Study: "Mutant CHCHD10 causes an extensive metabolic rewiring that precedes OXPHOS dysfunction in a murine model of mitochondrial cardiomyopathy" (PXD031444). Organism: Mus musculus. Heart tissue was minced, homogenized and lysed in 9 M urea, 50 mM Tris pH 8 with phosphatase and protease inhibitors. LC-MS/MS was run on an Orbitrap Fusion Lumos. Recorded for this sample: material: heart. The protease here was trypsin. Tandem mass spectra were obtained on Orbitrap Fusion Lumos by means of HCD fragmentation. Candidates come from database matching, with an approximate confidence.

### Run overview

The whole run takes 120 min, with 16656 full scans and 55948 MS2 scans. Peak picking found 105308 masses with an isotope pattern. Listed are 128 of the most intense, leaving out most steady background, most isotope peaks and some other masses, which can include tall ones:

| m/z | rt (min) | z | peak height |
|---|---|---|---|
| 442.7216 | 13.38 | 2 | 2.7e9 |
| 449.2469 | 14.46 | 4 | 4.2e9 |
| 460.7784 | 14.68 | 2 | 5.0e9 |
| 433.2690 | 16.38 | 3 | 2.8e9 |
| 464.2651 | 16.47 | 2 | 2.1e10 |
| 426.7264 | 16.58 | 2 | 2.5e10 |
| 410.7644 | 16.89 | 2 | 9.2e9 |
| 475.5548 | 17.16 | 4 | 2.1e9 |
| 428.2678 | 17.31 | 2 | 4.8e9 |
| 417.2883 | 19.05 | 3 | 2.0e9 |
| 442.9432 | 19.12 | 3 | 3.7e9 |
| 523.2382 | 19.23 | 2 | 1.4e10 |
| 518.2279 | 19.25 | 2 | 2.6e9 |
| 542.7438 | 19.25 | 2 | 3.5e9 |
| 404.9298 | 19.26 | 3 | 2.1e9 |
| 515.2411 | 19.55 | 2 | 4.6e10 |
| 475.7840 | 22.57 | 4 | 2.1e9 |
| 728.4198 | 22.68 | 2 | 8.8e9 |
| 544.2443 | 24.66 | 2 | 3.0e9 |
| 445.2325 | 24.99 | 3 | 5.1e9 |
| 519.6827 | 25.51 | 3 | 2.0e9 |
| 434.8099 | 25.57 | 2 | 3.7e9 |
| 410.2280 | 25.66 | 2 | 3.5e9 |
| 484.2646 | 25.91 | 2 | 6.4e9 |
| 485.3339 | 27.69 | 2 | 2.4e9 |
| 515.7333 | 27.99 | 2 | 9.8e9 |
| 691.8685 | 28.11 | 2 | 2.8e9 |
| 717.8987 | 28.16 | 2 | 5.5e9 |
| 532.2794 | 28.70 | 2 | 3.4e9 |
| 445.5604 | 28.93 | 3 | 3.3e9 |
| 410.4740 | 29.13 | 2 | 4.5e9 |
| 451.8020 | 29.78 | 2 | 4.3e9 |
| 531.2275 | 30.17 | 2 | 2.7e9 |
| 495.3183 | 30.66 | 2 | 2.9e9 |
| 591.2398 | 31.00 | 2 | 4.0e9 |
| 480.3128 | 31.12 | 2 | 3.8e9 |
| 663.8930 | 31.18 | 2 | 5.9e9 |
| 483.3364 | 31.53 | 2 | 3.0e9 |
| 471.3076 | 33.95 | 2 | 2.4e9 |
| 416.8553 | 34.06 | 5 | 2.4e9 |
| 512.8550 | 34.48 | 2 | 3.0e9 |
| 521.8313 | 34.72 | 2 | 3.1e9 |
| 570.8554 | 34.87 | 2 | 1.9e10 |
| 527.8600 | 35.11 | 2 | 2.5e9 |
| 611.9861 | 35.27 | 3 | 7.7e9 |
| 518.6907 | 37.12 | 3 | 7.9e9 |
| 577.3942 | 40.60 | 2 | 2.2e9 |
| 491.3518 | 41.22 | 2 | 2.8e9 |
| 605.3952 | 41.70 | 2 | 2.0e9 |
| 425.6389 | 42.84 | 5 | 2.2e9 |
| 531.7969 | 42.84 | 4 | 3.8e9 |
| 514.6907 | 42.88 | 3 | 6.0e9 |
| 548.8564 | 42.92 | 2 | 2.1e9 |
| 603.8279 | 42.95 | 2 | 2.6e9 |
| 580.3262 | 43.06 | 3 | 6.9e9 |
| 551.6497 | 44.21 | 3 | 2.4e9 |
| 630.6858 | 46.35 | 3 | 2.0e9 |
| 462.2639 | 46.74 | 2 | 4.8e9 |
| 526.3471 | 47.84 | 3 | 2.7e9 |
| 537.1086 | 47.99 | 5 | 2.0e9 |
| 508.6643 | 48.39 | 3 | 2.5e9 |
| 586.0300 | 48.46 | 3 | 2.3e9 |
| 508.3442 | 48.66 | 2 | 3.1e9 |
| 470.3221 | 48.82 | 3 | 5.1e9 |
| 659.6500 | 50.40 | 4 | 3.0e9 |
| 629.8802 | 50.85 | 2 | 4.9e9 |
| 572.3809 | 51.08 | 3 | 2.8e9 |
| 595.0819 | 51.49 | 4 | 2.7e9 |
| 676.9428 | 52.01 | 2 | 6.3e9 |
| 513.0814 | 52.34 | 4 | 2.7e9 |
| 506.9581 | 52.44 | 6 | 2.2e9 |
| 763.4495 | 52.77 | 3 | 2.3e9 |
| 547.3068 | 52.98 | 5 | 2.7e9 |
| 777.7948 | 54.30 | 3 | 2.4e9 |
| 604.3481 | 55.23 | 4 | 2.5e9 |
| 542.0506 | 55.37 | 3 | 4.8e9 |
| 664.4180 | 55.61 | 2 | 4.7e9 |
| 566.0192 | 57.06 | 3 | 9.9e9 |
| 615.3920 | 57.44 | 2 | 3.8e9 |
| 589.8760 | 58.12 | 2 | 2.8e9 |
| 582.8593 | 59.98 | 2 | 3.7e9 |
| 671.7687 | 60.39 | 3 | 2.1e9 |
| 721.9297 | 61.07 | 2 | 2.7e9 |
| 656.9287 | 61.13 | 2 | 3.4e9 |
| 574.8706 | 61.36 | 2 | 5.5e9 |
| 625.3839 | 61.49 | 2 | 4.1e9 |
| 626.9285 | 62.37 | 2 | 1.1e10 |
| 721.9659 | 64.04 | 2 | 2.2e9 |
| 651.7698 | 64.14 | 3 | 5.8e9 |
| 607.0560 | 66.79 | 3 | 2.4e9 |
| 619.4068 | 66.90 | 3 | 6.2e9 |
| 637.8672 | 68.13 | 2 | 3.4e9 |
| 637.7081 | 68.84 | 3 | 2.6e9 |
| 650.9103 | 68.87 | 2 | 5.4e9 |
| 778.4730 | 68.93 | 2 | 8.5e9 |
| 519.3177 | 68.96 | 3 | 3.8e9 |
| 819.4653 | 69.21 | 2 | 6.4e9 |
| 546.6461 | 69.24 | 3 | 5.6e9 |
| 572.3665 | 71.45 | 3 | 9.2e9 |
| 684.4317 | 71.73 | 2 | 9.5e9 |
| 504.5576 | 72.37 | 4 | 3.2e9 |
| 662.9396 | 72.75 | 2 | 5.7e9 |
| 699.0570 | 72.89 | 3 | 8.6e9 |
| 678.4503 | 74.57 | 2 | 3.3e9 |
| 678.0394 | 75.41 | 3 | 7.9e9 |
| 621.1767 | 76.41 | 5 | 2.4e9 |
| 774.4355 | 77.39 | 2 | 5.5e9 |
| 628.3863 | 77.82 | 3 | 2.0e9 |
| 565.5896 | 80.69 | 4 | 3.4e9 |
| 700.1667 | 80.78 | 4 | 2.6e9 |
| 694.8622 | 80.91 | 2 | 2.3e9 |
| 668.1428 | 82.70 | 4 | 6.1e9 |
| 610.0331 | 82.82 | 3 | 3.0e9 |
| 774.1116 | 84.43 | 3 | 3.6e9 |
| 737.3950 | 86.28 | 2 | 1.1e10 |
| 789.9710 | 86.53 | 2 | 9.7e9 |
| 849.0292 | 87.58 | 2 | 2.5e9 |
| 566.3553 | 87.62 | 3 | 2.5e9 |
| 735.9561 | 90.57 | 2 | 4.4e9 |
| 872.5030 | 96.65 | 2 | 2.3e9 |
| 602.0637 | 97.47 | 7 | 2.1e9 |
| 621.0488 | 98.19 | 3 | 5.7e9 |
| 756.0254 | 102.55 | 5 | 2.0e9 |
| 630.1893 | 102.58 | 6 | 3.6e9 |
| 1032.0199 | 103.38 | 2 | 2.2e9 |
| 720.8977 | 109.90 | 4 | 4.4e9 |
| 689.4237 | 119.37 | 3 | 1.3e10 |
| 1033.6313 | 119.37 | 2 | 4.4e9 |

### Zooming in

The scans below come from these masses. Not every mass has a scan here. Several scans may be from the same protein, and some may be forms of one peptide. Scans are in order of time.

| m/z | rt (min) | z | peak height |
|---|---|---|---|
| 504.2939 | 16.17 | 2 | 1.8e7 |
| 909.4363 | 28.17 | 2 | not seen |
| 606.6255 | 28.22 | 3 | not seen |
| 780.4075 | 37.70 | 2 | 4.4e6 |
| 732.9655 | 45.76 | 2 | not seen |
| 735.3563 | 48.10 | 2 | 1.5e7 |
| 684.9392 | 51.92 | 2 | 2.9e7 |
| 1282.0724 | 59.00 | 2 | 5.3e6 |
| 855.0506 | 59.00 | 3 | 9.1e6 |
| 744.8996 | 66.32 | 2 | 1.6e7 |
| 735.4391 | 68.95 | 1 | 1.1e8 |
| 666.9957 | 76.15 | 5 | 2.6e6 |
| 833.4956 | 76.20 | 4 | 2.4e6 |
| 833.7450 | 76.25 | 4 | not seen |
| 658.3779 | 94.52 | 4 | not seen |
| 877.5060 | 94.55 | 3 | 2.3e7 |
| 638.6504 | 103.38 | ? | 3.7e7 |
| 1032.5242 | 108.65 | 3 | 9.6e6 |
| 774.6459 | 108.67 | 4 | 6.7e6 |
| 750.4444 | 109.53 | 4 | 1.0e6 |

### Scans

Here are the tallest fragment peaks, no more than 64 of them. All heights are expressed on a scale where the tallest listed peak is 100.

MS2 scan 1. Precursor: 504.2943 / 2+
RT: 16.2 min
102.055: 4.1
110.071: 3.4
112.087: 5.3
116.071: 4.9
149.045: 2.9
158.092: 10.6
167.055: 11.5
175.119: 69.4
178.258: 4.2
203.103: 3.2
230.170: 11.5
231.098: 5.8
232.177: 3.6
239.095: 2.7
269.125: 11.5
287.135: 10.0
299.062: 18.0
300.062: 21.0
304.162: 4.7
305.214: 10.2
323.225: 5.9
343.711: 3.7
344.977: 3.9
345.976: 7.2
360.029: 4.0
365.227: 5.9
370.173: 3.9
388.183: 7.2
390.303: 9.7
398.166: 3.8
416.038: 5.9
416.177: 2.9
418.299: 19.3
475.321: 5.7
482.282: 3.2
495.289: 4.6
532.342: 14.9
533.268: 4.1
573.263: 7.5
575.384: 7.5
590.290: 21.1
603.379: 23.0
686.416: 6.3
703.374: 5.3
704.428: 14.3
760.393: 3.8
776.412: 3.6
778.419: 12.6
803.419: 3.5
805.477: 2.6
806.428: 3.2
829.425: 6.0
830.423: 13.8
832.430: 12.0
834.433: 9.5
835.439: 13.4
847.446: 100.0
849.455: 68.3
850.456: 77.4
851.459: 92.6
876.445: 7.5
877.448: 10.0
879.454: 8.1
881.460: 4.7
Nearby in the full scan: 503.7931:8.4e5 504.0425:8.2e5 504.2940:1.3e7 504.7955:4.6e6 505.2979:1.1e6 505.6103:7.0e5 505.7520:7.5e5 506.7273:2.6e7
Fragment ions: 102.055 is immonium E, 112.087 is immonium R-NH3, 158.092 is y1-NH3, 175.119 is y1, 287.135 is y2-NH3, 304.162 is y2, 305.214 is whole tag, 388.183 is y3-NH3, 390.303 is a1, 418.299 is b1, 475.321 is b2, 495.289 is precursor-H2O²⁺, 532.342 is b3, 533.268 is y5, 573.263 is y6-NH3, 575.384 is a4, 590.290 is y6, 603.379 is b4, 686.416 is b5-H2O, 704.428 is b5
Candidate: [TMTpro]-IGGATER
Estimated probability: 0.99
Runners-up: -

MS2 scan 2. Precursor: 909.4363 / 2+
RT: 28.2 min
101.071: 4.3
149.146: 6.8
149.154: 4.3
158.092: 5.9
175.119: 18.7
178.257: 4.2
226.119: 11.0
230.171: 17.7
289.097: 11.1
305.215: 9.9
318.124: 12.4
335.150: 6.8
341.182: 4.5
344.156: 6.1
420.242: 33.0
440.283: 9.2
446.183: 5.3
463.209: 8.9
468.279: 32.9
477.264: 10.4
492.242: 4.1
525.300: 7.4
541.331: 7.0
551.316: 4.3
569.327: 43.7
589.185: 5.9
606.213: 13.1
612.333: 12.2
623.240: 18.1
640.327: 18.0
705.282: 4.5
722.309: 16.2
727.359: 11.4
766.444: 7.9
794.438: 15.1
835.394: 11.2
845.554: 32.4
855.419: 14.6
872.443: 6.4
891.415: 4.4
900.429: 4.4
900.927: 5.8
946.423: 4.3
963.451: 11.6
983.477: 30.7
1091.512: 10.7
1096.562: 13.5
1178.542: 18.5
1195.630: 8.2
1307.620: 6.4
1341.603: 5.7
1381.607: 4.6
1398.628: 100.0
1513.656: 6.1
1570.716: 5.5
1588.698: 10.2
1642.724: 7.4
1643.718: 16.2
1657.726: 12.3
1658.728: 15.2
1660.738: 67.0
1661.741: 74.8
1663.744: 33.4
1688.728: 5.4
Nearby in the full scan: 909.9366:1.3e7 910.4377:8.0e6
Fragment ions: 101.071 is immonium Q, 158.092 is y1-NH3, 175.119 is y1, 289.097 is internal-C[Carbamidomethyl]Q, 305.215 is whole tag, 318.124 is y2-NH3, 335.150 is y2, 344.156 is internal-SQQ, 420.242 is b1, 446.183 is y3-NH3, 463.209 is y3, 477.264 is b2, 606.213 is y4-NH3, 612.333 is a3, 623.240 is y4, 640.327 is b3, 705.282 is y5-NH3, 722.309 is y5, 727.359 is b4, 835.394 is y6, 855.419 is b5, 900.429 is precursor-H2O²⁺, 900.927 is precursor-NH3²⁺, 946.423 is y7-NH3, 963.451 is y7, 983.477 is b6, 1091.512 is y8, 1096.562 is b7, 1178.542 is y9, 1195.630 is b8, 1341.603 is y10, 1381.607 is y11-NH3, 1398.628 is y11
Candidate: [TMTpro]-DGYSQQIVC[Carbamidomethyl]QC[Carbamidomethyl]R
Estimated probability: 0.99
Runners-up: -

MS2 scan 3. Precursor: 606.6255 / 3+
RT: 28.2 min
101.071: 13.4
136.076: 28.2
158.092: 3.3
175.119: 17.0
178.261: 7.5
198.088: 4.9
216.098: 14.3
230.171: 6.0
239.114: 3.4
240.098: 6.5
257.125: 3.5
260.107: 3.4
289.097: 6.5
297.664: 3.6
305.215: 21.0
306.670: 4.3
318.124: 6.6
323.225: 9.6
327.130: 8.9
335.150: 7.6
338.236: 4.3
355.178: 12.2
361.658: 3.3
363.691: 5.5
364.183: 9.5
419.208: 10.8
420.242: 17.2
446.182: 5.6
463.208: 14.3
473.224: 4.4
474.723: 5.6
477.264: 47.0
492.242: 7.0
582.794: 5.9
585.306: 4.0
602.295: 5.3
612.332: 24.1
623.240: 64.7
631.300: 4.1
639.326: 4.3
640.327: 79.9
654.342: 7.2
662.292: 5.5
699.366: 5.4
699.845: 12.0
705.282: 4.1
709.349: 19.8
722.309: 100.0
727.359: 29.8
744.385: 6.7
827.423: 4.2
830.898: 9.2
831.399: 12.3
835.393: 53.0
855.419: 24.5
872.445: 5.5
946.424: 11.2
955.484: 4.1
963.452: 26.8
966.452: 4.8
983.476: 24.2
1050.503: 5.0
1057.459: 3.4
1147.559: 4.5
Same neutral mass as scan 2, in a different charge state and at about the same time. Recurring here: that scan's b6, y1, y2, y3, y4, y5, y6 and y7.
Fragment ions: 101.071 is immonium Q, 136.076 is immonium Y, 158.092 is y1-NH3, 175.119 is y1, 198.088 is internal-SQ-H2O, 216.098 is internal-SQ, 257.125 is internal-QQ, 260.107 is internal-VC[Carbamidomethyl], 289.097 is internal-C[Carbamidomethyl]Q, 305.215 is whole tag, 318.124 is y2-NH3, 335.150 is y2, 361.658 is y5²⁺, 420.242 is b1, 446.182 is y3-NH3, 463.208 is y3, 477.264 is b2, 612.332 is a3, 623.240 is y4, 640.327 is b3, 699.366 is a4, 705.282 is y5-NH3, 709.349 is b4-H2O, 722.309 is y5, 727.359 is b4, 827.423 is a5, 835.393 is y6, 855.419 is b5, 946.424 is y7-NH3, 955.484 is a6, 963.452 is y7, 966.452 is b6-NH3, 983.476 is b6
Candidate: [TMTpro]-DGYSQQIVC[Carbamidomethyl]QC[Carbamidomethyl]R
Estimated probability: 0.99
Runners-up: -

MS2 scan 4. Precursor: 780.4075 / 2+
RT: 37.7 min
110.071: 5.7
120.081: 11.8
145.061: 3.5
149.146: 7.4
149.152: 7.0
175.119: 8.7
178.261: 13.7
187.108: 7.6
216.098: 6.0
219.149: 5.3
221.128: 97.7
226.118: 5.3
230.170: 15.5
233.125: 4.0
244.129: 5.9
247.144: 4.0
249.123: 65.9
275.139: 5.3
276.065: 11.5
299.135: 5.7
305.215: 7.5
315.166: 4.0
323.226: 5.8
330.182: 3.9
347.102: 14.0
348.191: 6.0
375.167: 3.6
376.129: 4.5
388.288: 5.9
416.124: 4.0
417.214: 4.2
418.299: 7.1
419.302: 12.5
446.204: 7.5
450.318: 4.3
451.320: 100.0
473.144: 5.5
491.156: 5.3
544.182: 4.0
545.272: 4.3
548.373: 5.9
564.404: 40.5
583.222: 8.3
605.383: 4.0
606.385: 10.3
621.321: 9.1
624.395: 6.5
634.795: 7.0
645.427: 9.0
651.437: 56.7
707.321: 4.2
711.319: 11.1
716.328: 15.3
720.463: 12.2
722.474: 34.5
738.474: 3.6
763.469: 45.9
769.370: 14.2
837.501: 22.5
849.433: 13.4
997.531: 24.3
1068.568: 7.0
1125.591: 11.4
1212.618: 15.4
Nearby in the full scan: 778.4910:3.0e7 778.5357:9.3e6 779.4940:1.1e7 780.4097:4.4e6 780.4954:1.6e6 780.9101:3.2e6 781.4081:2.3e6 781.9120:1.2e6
Fragment ions: 120.081 is immonium F, 145.061 is internal-SG, 187.108 is internal-VS, 216.098 is internal-SGA, 219.149 is internal-FV-CO, 221.128 is a2, 226.118 is internal-VSG-H2O, 244.129 is internal-VSG, 247.144 is internal-FV, 249.123 is b2, 276.065 is internal-C[Carbamidomethyl]D, 305.215 is whole tag, 315.166 is internal-VSGA, 330.182 is b3-H2O, 347.102 is internal-AC[Carbamidomethyl]D, 348.191 is b3, 376.129 is internal-SGAC[Carbamidomethyl], 417.214 is b4-H2O, 451.320 is y1, 545.272 is b6-H2O, 564.404 is y2, 651.437 is y3, 722.474 is y4, 837.501 is y5, 997.531 is y6, 1068.568 is y7, 1125.591 is y8, 1212.618 is y9
Candidate: TFVSGAC[Carbamidomethyl]DASIK[TMTpro]
Estimated probability: 0.99
Runners-up: -

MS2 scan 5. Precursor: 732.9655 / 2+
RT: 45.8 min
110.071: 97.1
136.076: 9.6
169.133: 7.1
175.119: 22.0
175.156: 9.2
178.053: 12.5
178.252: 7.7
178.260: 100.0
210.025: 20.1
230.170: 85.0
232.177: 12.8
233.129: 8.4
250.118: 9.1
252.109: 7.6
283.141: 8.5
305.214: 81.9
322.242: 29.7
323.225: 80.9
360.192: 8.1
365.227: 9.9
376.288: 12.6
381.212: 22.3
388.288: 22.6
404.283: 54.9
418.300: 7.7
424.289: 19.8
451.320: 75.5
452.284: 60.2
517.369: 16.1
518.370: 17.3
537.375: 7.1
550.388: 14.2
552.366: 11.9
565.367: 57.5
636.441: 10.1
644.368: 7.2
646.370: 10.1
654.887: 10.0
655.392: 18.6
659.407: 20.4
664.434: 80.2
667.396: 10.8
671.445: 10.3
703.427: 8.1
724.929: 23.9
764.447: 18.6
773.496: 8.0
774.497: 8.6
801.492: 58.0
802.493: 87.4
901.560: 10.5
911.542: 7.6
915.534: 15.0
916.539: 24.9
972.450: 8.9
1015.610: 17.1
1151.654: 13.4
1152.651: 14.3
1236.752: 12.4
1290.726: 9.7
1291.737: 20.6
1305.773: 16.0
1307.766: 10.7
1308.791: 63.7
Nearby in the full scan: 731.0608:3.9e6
Fragment ions: 110.071 is immonium H, 305.214 is whole tag, 424.289 is a1, 451.320 is y1, 452.284 is b1, 537.375 is a2, 550.388 is y2, 565.367 is b2, 636.441 is a3, 664.434 is b3, 773.496 is a4, 801.492 is b4, 915.534 is b5
Candidate: [TMTpro]-FLVHNVK[TMTpro]
Estimated probability: 0.99
Runners-up: -

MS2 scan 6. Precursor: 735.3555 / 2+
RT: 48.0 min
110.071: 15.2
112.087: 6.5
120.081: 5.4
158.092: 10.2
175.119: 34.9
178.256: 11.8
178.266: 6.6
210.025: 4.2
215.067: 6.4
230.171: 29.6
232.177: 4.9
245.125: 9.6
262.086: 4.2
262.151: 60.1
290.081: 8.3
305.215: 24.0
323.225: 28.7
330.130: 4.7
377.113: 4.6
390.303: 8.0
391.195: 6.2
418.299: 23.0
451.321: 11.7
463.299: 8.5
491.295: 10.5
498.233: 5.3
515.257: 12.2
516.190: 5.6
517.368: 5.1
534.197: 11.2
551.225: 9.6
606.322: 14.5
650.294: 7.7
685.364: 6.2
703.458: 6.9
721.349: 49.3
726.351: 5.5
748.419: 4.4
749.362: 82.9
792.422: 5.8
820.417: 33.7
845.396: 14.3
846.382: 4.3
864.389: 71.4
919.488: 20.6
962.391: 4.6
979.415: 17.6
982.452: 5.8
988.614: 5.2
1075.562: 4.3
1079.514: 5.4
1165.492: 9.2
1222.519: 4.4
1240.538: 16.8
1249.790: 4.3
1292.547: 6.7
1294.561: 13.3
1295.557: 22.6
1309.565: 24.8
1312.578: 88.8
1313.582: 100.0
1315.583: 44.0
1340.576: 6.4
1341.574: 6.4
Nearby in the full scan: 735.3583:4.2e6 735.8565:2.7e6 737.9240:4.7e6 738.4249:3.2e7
Fragment ions: 112.087 is immonium R-NH3, 158.092 is y1-NH3, 175.119 is y1, 245.125 is y2-NH3, 262.086 is internal-C[Carbamidomethyl]E-CO, 262.151 is y2, 290.081 is internal-C[Carbamidomethyl]E, 305.215 is whole tag, 330.130 is internal-DDV, 377.113 is internal-C[Carbamidomethyl]ES, 391.195 is y3, 463.299 is a1, 491.295 is b1, 534.197 is y4-NH3, 551.225 is y4, 606.322 is b2, 650.294 is y5, 721.349 is b3, 726.351 is precursor-H2O²⁺, 749.362 is y6, 792.422 is a4, 820.417 is b4, 846.382 is y7-H2O, 864.389 is y7, 919.488 is b5, 962.391 is y8-NH3, 979.415 is y8, 1079.514 is b6
Candidate: [TMTpro]-WDDVVC[Carbamidomethyl]ESR
Estimated probability: 0.99
Runners-up: -

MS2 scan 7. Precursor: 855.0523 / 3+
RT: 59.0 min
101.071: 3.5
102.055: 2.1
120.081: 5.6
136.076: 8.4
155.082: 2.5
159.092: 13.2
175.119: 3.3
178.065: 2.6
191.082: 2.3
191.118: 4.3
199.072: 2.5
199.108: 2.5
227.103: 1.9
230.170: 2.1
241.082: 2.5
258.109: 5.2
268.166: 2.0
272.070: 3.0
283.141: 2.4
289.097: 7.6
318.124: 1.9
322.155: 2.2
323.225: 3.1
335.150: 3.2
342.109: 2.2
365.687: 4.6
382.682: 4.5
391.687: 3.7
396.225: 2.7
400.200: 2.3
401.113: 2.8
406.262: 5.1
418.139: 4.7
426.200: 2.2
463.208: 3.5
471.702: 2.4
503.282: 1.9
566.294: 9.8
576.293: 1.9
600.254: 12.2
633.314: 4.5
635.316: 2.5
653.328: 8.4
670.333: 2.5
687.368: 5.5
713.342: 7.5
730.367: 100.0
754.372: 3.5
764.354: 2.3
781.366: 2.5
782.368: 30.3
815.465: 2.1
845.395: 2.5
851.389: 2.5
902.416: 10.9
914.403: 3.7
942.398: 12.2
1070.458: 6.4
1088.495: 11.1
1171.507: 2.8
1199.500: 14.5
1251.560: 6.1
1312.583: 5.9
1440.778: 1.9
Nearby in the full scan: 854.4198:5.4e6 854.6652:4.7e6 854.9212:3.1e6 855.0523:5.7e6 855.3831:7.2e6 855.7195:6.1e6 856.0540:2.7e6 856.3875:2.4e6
Fragment ions: 101.071 is immonium Q, 102.055 is immonium E, 136.076 is immonium Y, 155.082 is internal-PG, 159.092 is immonium W, 175.119 is y1, 258.109 is internal-QE, 268.166 is internal-PGL, 289.097 is internal-C[Carbamidomethyl]Q, 318.124 is y2-NH3, 335.150 is y2, 365.687 is y6²⁺, 396.225 is internal-PGLQ, 406.262 is b1, 418.139 is internal-EC[Carbamidomethyl]Q, 463.208 is y3, 566.294 is b2, 576.293 is y4, 633.314 is y5, 635.316 is b3-H2O, 653.328 is b3, 713.342 is y6-NH3, 730.367 is y6, 754.372 is a4, 764.354 is b4-H2O, 782.368 is b4, 845.395 is y7, 902.416 is y8, 914.403 is a5, 942.398 is b5, 1070.458 is b6, 1088.495 is y9, 1171.507 is a7, 1199.500 is b7, 1251.560 is y10, 1312.583 is b8
Candidate: [TMTpro]-TC[Carbamidomethyl]SEC[Carbamidomethyl]QELYWGDPGLQC[Carbamidomethyl]R
Estimated probability: 0.99
Runners-up: -

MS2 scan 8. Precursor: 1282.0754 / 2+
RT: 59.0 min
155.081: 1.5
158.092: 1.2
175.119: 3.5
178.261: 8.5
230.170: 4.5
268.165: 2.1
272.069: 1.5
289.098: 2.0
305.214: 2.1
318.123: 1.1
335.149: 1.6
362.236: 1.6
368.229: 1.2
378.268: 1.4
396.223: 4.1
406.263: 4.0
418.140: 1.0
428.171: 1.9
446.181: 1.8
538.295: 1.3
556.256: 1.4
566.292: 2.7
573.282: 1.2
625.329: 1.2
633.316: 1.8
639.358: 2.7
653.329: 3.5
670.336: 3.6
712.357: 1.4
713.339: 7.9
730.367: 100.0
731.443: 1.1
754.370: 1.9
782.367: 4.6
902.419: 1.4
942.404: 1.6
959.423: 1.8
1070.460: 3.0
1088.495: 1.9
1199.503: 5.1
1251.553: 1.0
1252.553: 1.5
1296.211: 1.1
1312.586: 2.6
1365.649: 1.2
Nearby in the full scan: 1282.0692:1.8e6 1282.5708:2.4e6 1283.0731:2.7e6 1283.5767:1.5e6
Same neutral mass as scan 7, in a different charge state and at about the same time. Recurring here: that scan's b8, y1, y2, y5, y6, y8, y9 and y10.
Fragment ions: 155.081 is internal-PG, 158.092 is y1-NH3, 175.119 is y1, 268.165 is internal-PGL, 289.098 is internal-C[Carbamidomethyl]Q, 305.214 is whole tag, 318.123 is y2-NH3, 335.149 is y2, 378.268 is a1, 396.223 is internal-PGLQ, 406.263 is b1, 418.140 is internal-EC[Carbamidomethyl]Q, 446.181 is y3-NH3, 538.295 is a2, 556.256 is internal-PGLQC[Carbamidomethyl], 566.292 is b2, 625.329 is a3, 633.316 is y5, 653.329 is b3, 713.339 is y6-NH3, 730.367 is y6, 754.370 is a4, 782.367 is b4, 902.419 is y8, 942.404 is b5, 1070.460 is b6, 1088.495 is y9, 1199.503 is b7, 1251.553 is y10, 1252.553 is y10 13C, 1312.586 is b8
Candidate: [TMTpro]-TC[Carbamidomethyl]SEC[Carbamidomethyl]QELYWGDPGLQC[Carbamidomethyl]R
Estimated probability: 0.99
Runners-up: -

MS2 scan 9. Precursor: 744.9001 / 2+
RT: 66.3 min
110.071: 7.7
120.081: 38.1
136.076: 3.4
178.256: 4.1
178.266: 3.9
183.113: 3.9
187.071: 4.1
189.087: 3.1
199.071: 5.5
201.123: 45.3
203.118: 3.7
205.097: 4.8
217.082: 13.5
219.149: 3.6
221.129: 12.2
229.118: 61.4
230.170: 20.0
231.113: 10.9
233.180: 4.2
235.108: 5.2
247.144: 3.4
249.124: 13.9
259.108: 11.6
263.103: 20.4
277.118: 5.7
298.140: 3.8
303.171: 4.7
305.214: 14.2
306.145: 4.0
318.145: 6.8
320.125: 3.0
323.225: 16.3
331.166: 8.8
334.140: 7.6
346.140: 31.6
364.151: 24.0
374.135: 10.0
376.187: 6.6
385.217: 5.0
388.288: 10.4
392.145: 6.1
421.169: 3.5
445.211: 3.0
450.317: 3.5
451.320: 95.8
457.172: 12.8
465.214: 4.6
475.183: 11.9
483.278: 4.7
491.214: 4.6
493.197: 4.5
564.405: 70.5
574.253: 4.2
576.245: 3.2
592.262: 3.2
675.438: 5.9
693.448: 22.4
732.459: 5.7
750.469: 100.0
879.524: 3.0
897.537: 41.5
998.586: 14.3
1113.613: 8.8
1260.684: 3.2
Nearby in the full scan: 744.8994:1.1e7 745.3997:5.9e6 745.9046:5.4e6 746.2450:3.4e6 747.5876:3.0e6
Fragment ions: 120.081 is immonium F, 187.071 is internal-GE, 189.087 is internal-DT-CO, 199.071 is internal-DT-H2O, 201.123 is a2, 205.097 is internal-FG, 217.082 is internal-DT, 221.129 is internal-TF-CO, 229.118 is b2, 231.113 is internal-TF-H2O, 235.108 is internal-FD-CO, 249.124 is internal-TF, 259.108 is internal-EF-H2O, 263.103 is internal-FD, 277.118 is internal-EF, 305.214 is whole tag, 306.145 is internal-TFG, 334.140 is internal-FGE, 346.140 is internal-FDT-H2O, 364.151 is internal-FDT, 374.135 is internal-EFD-H2O, 376.187 is b3, 392.145 is internal-EFD, 421.169 is internal-DTFG, 451.320 is y1, 491.214 is b4, 493.197 is internal-EFDT, 564.405 is y2, 574.253 is b5-H2O, 592.262 is b5, 675.438 is y3-H2O, 693.448 is y3, 732.459 is y4-H2O, 750.469 is y4, 879.524 is y5-H2O, 897.537 is y5, 998.586 is y6, 1113.613 is y7, 1260.684 is y8
Candidate: VEFDTFGELK[TMTpro]
Estimated probability: 0.99
Runners-up: -

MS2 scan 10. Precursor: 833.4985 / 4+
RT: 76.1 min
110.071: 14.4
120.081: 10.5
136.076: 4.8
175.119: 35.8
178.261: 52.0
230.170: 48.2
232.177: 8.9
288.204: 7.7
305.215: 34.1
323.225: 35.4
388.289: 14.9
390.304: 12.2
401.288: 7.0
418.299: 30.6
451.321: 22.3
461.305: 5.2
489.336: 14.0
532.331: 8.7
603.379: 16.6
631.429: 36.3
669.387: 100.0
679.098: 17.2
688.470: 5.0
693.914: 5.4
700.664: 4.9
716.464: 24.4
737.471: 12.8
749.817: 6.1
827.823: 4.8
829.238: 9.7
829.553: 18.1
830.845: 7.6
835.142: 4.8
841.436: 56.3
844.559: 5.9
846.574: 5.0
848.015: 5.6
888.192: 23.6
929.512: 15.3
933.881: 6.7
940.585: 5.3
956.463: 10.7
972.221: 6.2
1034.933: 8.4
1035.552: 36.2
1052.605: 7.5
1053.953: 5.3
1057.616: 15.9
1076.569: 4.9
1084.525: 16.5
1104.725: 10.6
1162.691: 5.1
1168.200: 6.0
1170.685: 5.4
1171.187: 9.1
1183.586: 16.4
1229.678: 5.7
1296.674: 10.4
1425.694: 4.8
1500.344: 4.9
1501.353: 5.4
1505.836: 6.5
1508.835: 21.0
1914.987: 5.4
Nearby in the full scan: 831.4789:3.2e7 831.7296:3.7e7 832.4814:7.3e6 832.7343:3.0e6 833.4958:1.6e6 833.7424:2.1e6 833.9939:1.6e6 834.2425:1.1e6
Fragment ions: 110.071 is immonium H, 175.119 is y1, 288.204 is y2, 305.215 is whole tag, 390.304 is a1, 401.288 is y3, 418.299 is b1, 489.336 is b2, 532.331 is y4, 603.379 is b3, 631.429 is b6²⁺, 669.387 is y5, 679.098 is b10³⁺, 688.470 is a4, 716.464 is b4, 737.471 is b8²⁺, 749.817 is b12³⁺, 829.238 is precursor-NH3⁴⁺, 829.553 is b5, 830.845 is b14³⁺, 841.436 is y7, 888.192 is b16³⁺, 929.512 is y13²⁺, 933.881 is b17³⁺, 956.463 is y8, 1035.552 is y15²⁺, 1084.525 is y9, 1183.586 is y10, 1296.674 is y11
Candidate: [TMTpro]-IANLLK[TMTpro]PDK[TMTpro]EIVQDGDHMIIR
Estimated probability: 0.90
Runners-up: -

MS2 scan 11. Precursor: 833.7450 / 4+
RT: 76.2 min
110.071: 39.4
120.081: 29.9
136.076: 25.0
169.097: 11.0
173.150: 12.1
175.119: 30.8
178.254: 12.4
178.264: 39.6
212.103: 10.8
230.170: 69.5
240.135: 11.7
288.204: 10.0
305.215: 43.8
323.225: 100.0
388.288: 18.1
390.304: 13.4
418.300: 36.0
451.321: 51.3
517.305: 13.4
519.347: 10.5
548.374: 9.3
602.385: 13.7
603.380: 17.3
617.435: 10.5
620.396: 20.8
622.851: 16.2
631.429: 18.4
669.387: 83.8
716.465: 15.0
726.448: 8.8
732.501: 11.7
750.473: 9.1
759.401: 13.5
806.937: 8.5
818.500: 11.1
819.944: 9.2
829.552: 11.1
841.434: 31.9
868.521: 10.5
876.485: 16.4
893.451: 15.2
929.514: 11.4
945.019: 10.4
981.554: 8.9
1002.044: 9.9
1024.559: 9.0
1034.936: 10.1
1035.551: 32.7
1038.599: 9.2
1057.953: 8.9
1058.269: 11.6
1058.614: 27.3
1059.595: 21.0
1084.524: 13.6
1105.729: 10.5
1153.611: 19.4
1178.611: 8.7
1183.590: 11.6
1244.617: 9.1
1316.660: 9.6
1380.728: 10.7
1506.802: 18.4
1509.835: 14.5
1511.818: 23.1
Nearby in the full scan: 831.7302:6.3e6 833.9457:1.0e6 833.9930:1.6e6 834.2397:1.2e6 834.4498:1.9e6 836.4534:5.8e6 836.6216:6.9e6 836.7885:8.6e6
Fragment ions: 110.071 is immonium H, 175.119 is y1, 288.204 is y2, 305.215 is whole tag, 390.304 is a1, 418.300 is b1, 603.380 is b3, 631.429 is b6²⁺, 669.387 is y5, 716.465 is b4, 829.552 is b5, 841.434 is y7, 929.514 is y13²⁺, 1035.551 is y15²⁺, 1084.524 is y9, 1183.590 is y10
Candidate: [TMTpro]-IANLLK[TMTpro]PDK[TMTpro]EIVQDGDHMIIR isolated at M+1
Estimated probability: 0.99
Runners-up: -

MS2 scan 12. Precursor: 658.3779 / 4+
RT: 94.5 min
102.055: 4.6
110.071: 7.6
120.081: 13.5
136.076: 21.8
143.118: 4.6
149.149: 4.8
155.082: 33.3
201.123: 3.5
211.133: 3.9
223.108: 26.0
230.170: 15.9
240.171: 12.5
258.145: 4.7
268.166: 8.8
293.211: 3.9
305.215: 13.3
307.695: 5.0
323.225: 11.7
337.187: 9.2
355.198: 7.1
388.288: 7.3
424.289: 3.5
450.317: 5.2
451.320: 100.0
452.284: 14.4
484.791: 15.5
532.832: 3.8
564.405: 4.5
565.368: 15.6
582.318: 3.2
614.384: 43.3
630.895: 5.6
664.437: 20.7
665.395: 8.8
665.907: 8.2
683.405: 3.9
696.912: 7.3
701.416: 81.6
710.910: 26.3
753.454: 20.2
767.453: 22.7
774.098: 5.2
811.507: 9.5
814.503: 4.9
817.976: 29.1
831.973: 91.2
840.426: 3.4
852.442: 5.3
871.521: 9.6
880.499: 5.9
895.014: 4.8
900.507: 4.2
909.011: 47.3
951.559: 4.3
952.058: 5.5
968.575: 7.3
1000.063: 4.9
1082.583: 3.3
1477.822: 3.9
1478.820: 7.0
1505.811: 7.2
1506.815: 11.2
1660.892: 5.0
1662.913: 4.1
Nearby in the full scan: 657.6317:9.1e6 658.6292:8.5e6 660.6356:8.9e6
Fragment ions: 102.055 is immonium E, 120.081 is immonium F, 136.076 is immonium Y, 155.082 is internal-PG, 201.123 is internal-IS, 258.145 is internal-GIS, 268.166 is internal-PGI, 305.215 is whole tag, 307.695 is y2²⁺, 355.198 is internal-PGIS, 424.289 is a1, 451.320 is y1, 452.284 is b1, 484.791 is y6²⁺, 532.832 is b6²⁺, 565.368 is b2, 614.384 is y2, 630.895 is b8²⁺, 664.437 is b3, 683.405 is y3-H2O, 701.416 is y3, 710.910 is b9²⁺, 767.453 is b10²⁺, 811.507 is b4, 814.503 is y4, 831.973 is b11²⁺, 871.521 is y5, 880.499 is b12²⁺, 909.011 is b13²⁺, 968.575 is y6, 1000.063 is b15-H2O²⁺
Candidate: [TMTpro]-FLVFPRPVC[Carbamidomethyl]LEPGISYK[TMTpro]
Estimated probability: 0.90
Runners-up: -

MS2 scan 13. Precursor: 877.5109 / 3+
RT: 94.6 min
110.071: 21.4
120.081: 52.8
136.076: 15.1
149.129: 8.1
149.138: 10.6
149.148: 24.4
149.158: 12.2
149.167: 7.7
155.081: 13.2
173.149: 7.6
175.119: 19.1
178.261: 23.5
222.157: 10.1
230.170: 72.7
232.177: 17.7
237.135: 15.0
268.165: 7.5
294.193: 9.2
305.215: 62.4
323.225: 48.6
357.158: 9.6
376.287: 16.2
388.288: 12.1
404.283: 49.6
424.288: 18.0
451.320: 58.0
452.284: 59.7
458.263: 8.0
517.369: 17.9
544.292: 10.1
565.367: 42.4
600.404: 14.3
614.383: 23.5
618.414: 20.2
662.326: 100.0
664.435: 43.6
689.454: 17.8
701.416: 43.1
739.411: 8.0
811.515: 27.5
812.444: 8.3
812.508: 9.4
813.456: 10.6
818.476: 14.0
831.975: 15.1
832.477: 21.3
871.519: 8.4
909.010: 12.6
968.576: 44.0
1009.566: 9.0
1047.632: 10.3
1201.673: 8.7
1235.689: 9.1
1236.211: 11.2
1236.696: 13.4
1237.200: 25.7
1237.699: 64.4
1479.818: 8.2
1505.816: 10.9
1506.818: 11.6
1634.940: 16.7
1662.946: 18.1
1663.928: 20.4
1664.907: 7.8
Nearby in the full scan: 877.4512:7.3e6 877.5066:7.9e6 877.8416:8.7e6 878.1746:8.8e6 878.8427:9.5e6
Same neutral mass as scan 12, at another charge and at about the same time. Shared peaks include that scan's b3, b11²⁺, b13²⁺, y1, y2, y3, y5 and y6.
Fragment ions: 120.081 is immonium F, 136.076 is immonium Y, 268.165 is internal-PGI, 305.215 is whole tag, 357.158 is internal-PVC[Carbamidomethyl], 424.288 is a1, 451.320 is y1, 452.284 is b1, 565.367 is b2, 614.383 is y2, 664.435 is b3, 701.416 is y3, 831.975 is b11²⁺, 832.477 is b11²⁺ 13C, 871.519 is y5, 909.010 is b13²⁺, 968.576 is y6, 1047.632 is b6-NH3, 1634.940 is a11, 1662.946 is b11
Candidate: [TMTpro]-FLVFPRPVC[Carbamidomethyl]LEPGISYK[TMTpro]
Estimated probability: 0.99
Runners-up: -

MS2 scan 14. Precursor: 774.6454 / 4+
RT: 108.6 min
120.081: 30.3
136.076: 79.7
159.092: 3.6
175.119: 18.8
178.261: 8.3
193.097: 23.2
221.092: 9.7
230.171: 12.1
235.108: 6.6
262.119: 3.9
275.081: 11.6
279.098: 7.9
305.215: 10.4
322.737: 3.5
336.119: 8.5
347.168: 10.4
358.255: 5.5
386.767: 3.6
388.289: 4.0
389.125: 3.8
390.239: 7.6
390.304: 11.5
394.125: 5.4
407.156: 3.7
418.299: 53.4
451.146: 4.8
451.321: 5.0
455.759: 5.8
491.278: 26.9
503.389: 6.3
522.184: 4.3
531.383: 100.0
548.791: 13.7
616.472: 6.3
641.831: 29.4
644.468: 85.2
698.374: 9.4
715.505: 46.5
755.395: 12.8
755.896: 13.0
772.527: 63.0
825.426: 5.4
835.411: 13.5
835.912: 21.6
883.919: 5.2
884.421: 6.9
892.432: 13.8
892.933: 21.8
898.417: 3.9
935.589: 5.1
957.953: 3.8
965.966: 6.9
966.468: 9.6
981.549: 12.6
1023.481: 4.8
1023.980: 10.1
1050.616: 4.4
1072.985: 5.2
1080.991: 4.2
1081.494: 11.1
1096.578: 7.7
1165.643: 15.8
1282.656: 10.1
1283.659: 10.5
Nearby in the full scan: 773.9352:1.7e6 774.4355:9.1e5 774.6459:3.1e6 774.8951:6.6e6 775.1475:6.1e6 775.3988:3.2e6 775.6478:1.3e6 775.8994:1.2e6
Fragment ions: 120.081 is immonium F, 136.076 is immonium Y, 159.092 is immonium W, 175.119 is y1, 193.097 is internal-GY-CO, 221.092 is internal-GY, 262.119 is internal-FN, 275.081 is internal-NC[Carbamidomethyl], 279.098 is internal-YD, 305.215 is whole tag, 336.119 is internal-GYD, 347.168 is y3, 389.125 is internal-NC[Carbamidomethyl]N, 390.239 is y4²⁺, 390.304 is a1, 394.125 is internal-YDD, 407.156 is internal-AGYD, 418.299 is b1, 451.146 is internal-GYDD, 455.759 is y5²⁺, 491.278 is y6²⁺, 503.389 is a2, 531.383 is b2, 548.791 is y7²⁺, 616.472 is a3, 641.831 is y8²⁺, 644.468 is b3, 698.374 is y9²⁺, 715.505 is b4, 755.395 is y10²⁺, 755.896 is y10²⁺ 13C, 772.527 is b5, 835.411 is y11²⁺, 835.912 is y11²⁺ 13C, 883.919 is y12-NH3²⁺, 884.421 is y12-NH3²⁺ 13C, 892.432 is y12²⁺, 892.933 is y12²⁺ 13C, 935.589 is b6, 965.966 is y13²⁺, 966.468 is y13²⁺ 13C, 981.549 is y6, 1023.481 is y14²⁺, 1023.980 is y14²⁺ 13C, 1050.616 is b7, 1080.991 is y15²⁺, 1096.578 is y7, 1165.643 is b8, 1282.656 is y8, 1283.659 is y8 13C
Candidate: [TMTpro]-LLLAGYDDFNC[Carbamidomethyl]NIWDAMK[TMTpro]GDR
Estimated probability: 0.99
Runners-up: -

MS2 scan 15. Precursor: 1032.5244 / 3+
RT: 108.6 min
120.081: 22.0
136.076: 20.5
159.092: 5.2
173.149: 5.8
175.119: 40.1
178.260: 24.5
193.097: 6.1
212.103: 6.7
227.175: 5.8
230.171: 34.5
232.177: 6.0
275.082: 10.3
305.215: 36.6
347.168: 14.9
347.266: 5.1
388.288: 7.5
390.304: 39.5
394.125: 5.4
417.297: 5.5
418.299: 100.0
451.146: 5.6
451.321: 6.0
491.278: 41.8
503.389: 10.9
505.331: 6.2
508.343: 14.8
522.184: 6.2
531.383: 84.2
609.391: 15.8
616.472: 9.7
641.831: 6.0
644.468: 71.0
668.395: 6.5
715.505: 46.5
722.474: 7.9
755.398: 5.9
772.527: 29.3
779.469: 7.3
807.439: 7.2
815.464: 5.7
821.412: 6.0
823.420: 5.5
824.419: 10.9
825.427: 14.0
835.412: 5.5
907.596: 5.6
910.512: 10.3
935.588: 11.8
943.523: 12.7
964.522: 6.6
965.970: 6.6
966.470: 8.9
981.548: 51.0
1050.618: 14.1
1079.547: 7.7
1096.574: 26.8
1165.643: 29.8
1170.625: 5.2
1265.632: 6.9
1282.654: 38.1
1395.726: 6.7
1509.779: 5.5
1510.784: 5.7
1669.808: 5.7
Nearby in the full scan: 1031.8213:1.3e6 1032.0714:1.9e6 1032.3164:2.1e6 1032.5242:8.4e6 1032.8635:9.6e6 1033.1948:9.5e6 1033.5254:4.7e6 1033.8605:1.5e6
Same neutral mass as scan 14, at another charge and at about the same time. The peaks in common include scan 14's y6, y6²⁺, y7, y8, y8²⁺, y10²⁺, y11²⁺ and y13²⁺.
Fragment ions: 120.081 is immonium F, 136.076 is immonium Y, 159.092 is immonium W, 175.119 is y1, 227.175 is internal-LL, 275.082 is internal-NC[Carbamidomethyl], 305.215 is whole tag, 347.168 is y3, 390.304 is a1, 394.125 is internal-YDD, 418.299 is b1, 451.146 is internal-GYDD, 491.278 is y6²⁺, 503.389 is a2, 531.383 is b2, 616.472 is a3, 641.831 is y8²⁺, 644.468 is b3, 715.505 is b4, 755.398 is y10²⁺, 772.527 is b5, 779.469 is y4, 835.412 is y11²⁺, 907.596 is a6, 910.512 is y5, 935.588 is b6, 964.522 is y6-NH3, 965.970 is y13²⁺, 966.470 is y13²⁺ 13C, 981.548 is y6, 1050.618 is b7, 1079.547 is y7-NH3, 1096.574 is y7, 1165.643 is b8, 1265.632 is y8-NH3, 1282.654 is y8, 1395.726 is y9, 1509.779 is y10, 1510.784 is y10 13C, 1669.808 is y11
Candidate: [TMTpro]-LLLAGYDDFNC[Carbamidomethyl]NIWDAMK[TMTpro]GDR
Estimated probability: 0.99
Runners-up: -

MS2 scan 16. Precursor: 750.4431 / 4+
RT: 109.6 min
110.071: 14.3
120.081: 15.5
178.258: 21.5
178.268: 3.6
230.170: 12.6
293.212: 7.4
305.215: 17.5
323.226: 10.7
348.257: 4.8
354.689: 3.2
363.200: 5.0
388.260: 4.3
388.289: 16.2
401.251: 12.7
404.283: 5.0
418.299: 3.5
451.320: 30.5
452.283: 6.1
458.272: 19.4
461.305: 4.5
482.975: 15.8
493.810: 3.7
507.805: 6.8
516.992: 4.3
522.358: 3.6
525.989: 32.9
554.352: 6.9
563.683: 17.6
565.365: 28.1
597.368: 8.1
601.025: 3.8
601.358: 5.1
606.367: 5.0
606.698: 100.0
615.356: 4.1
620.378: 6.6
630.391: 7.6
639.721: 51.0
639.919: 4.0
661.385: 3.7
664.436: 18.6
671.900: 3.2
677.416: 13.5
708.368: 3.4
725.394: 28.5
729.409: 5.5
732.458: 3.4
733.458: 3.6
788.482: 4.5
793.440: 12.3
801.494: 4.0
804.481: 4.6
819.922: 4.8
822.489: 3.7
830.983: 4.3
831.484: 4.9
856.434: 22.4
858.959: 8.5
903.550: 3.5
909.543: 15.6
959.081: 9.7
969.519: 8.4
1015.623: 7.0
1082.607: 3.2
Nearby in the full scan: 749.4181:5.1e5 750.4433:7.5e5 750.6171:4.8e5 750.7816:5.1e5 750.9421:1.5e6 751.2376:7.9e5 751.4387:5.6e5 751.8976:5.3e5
Against scan 5, this peptide measures about 1533.83 Da heavier. Shared peaks include scan 5's b1, b2, b3, b4 and y1.
Fragment ions: 110.071 is immonium H, 120.081 is immonium F, 305.215 is whole tag, 354.689 is y3-NH3²⁺, 363.200 is y3²⁺, 401.251 is b4²⁺, 451.320 is y1, 452.283 is b1, 458.272 is b5²⁺, 482.975 is b7³⁺, 507.805 is b6²⁺, 525.989 is b8³⁺, 563.683 is b9³⁺, 565.365 is b2, 606.698 is b10³⁺, 639.721 is b11³⁺, 664.436 is b3, 677.416 is b12³⁺, 708.368 is y3-NH3, 725.394 is y3, 788.482 is b8²⁺, 801.494 is b4, 804.481 is internal-K[TMTpro]ELE, 856.434 is y4, 909.543 is b10²⁺, 959.081 is b11²⁺, 969.519 is y5, 1015.623 is b12²⁺, 1082.607 is y6
Candidate: [TMTpro]-FLVHNVK[TMTpro]ELEVLLMC[Carbamidomethyl]NK[TMTpro]
Estimated probability: 0.99
Runners-up: -

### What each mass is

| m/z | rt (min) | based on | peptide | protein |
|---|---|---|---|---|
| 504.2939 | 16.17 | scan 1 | [TMTpro]-IGGATER | Fh |
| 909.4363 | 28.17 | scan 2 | [TMTpro]-DGYSQQIVC[Carbamidomethyl]QC[Carbamidomethyl]R | Lamb2 |
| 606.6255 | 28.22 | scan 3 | [TMTpro]-DGYSQQIVC[Carbamidomethyl]QC[Carbamidomethyl]R | Lamb2 |
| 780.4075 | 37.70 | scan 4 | TFVSGAC[Carbamidomethyl]DASIK[TMTpro] | Gnb2 |
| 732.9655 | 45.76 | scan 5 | [TMTpro]-FLVHNVK[TMTpro] | Rpl32 |
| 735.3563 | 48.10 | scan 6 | [TMTpro]-WDDVVC[Carbamidomethyl]ESR | Lamb2 |
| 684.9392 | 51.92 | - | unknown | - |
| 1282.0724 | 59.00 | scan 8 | [TMTpro]-TC[Carbamidomethyl]SEC[Carbamidomethyl]QELYWGDPGLQC[Carbamidomethyl]R | Lamb2 |
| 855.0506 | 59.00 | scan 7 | [TMTpro]-TC[Carbamidomethyl]SEC[Carbamidomethyl]QELYWGDPGLQC[Carbamidomethyl]R | Lamb2 |
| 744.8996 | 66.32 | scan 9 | VEFDTFGELK[TMTpro] | Fh |
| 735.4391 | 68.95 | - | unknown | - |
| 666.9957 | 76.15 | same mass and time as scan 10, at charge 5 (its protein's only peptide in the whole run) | [TMTpro]-IANLLK[TMTpro]PDK[TMTpro]EIVQDGDHMIIR | Rbp1 (rests on one peptide) |
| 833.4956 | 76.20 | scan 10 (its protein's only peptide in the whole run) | [TMTpro]-IANLLK[TMTpro]PDK[TMTpro]EIVQDGDHMIIR | Rbp1 (rests on one peptide) |
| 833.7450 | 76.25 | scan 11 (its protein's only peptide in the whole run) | [TMTpro]-IANLLK[TMTpro]PDK[TMTpro]EIVQDGDHMIIR isolated at M+1 | Rbp1 (rests on one peptide) |
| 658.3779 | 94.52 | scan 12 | [TMTpro]-FLVFPRPVC[Carbamidomethyl]LEPGISYK[TMTpro] | Lamb2 |
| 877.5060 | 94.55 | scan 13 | [TMTpro]-FLVFPRPVC[Carbamidomethyl]LEPGISYK[TMTpro] | Lamb2 |
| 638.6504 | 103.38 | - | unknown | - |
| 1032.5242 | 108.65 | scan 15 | [TMTpro]-LLLAGYDDFNC[Carbamidomethyl]NIWDAMK[TMTpro]GDR | Gnb2 |
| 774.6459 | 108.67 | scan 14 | [TMTpro]-LLLAGYDDFNC[Carbamidomethyl]NIWDAMK[TMTpro]GDR | Gnb2 |
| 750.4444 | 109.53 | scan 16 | [TMTpro]-FLVHNVK[TMTpro]ELEVLLMC[Carbamidomethyl]NK[TMTpro] | Rpl32 |

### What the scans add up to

- Scans 1 and 9: 2 peptides of Fumarate hydratase, mitochondrial (Fh, P97807). These scans cover residues 49-58 and 78-84 of its 507 residues.
- Scans 2, 3, 6, 7, 8, 12 and 13: 4 peptides of Laminin subunit beta-2 (Lamb2, Q61292). These scans cover residues 200-208, 677-693, 947-958 and 1125-1142 of its 1799 residues.
- Scans 4, 14 and 15: 2 peptides of Guanine nucleotide-binding protein G(I)/G(S)/G(T) subunit beta-2 (Gnb2, P62880). These scans cover residues 198-209 and 284-304 of its 340 residues.
- Scans 5 and 16: 2 peptides of Large ribosomal subunit protein eL32 (Rpl32, P62911). These scans cover residues 77-93 of its 135 residues.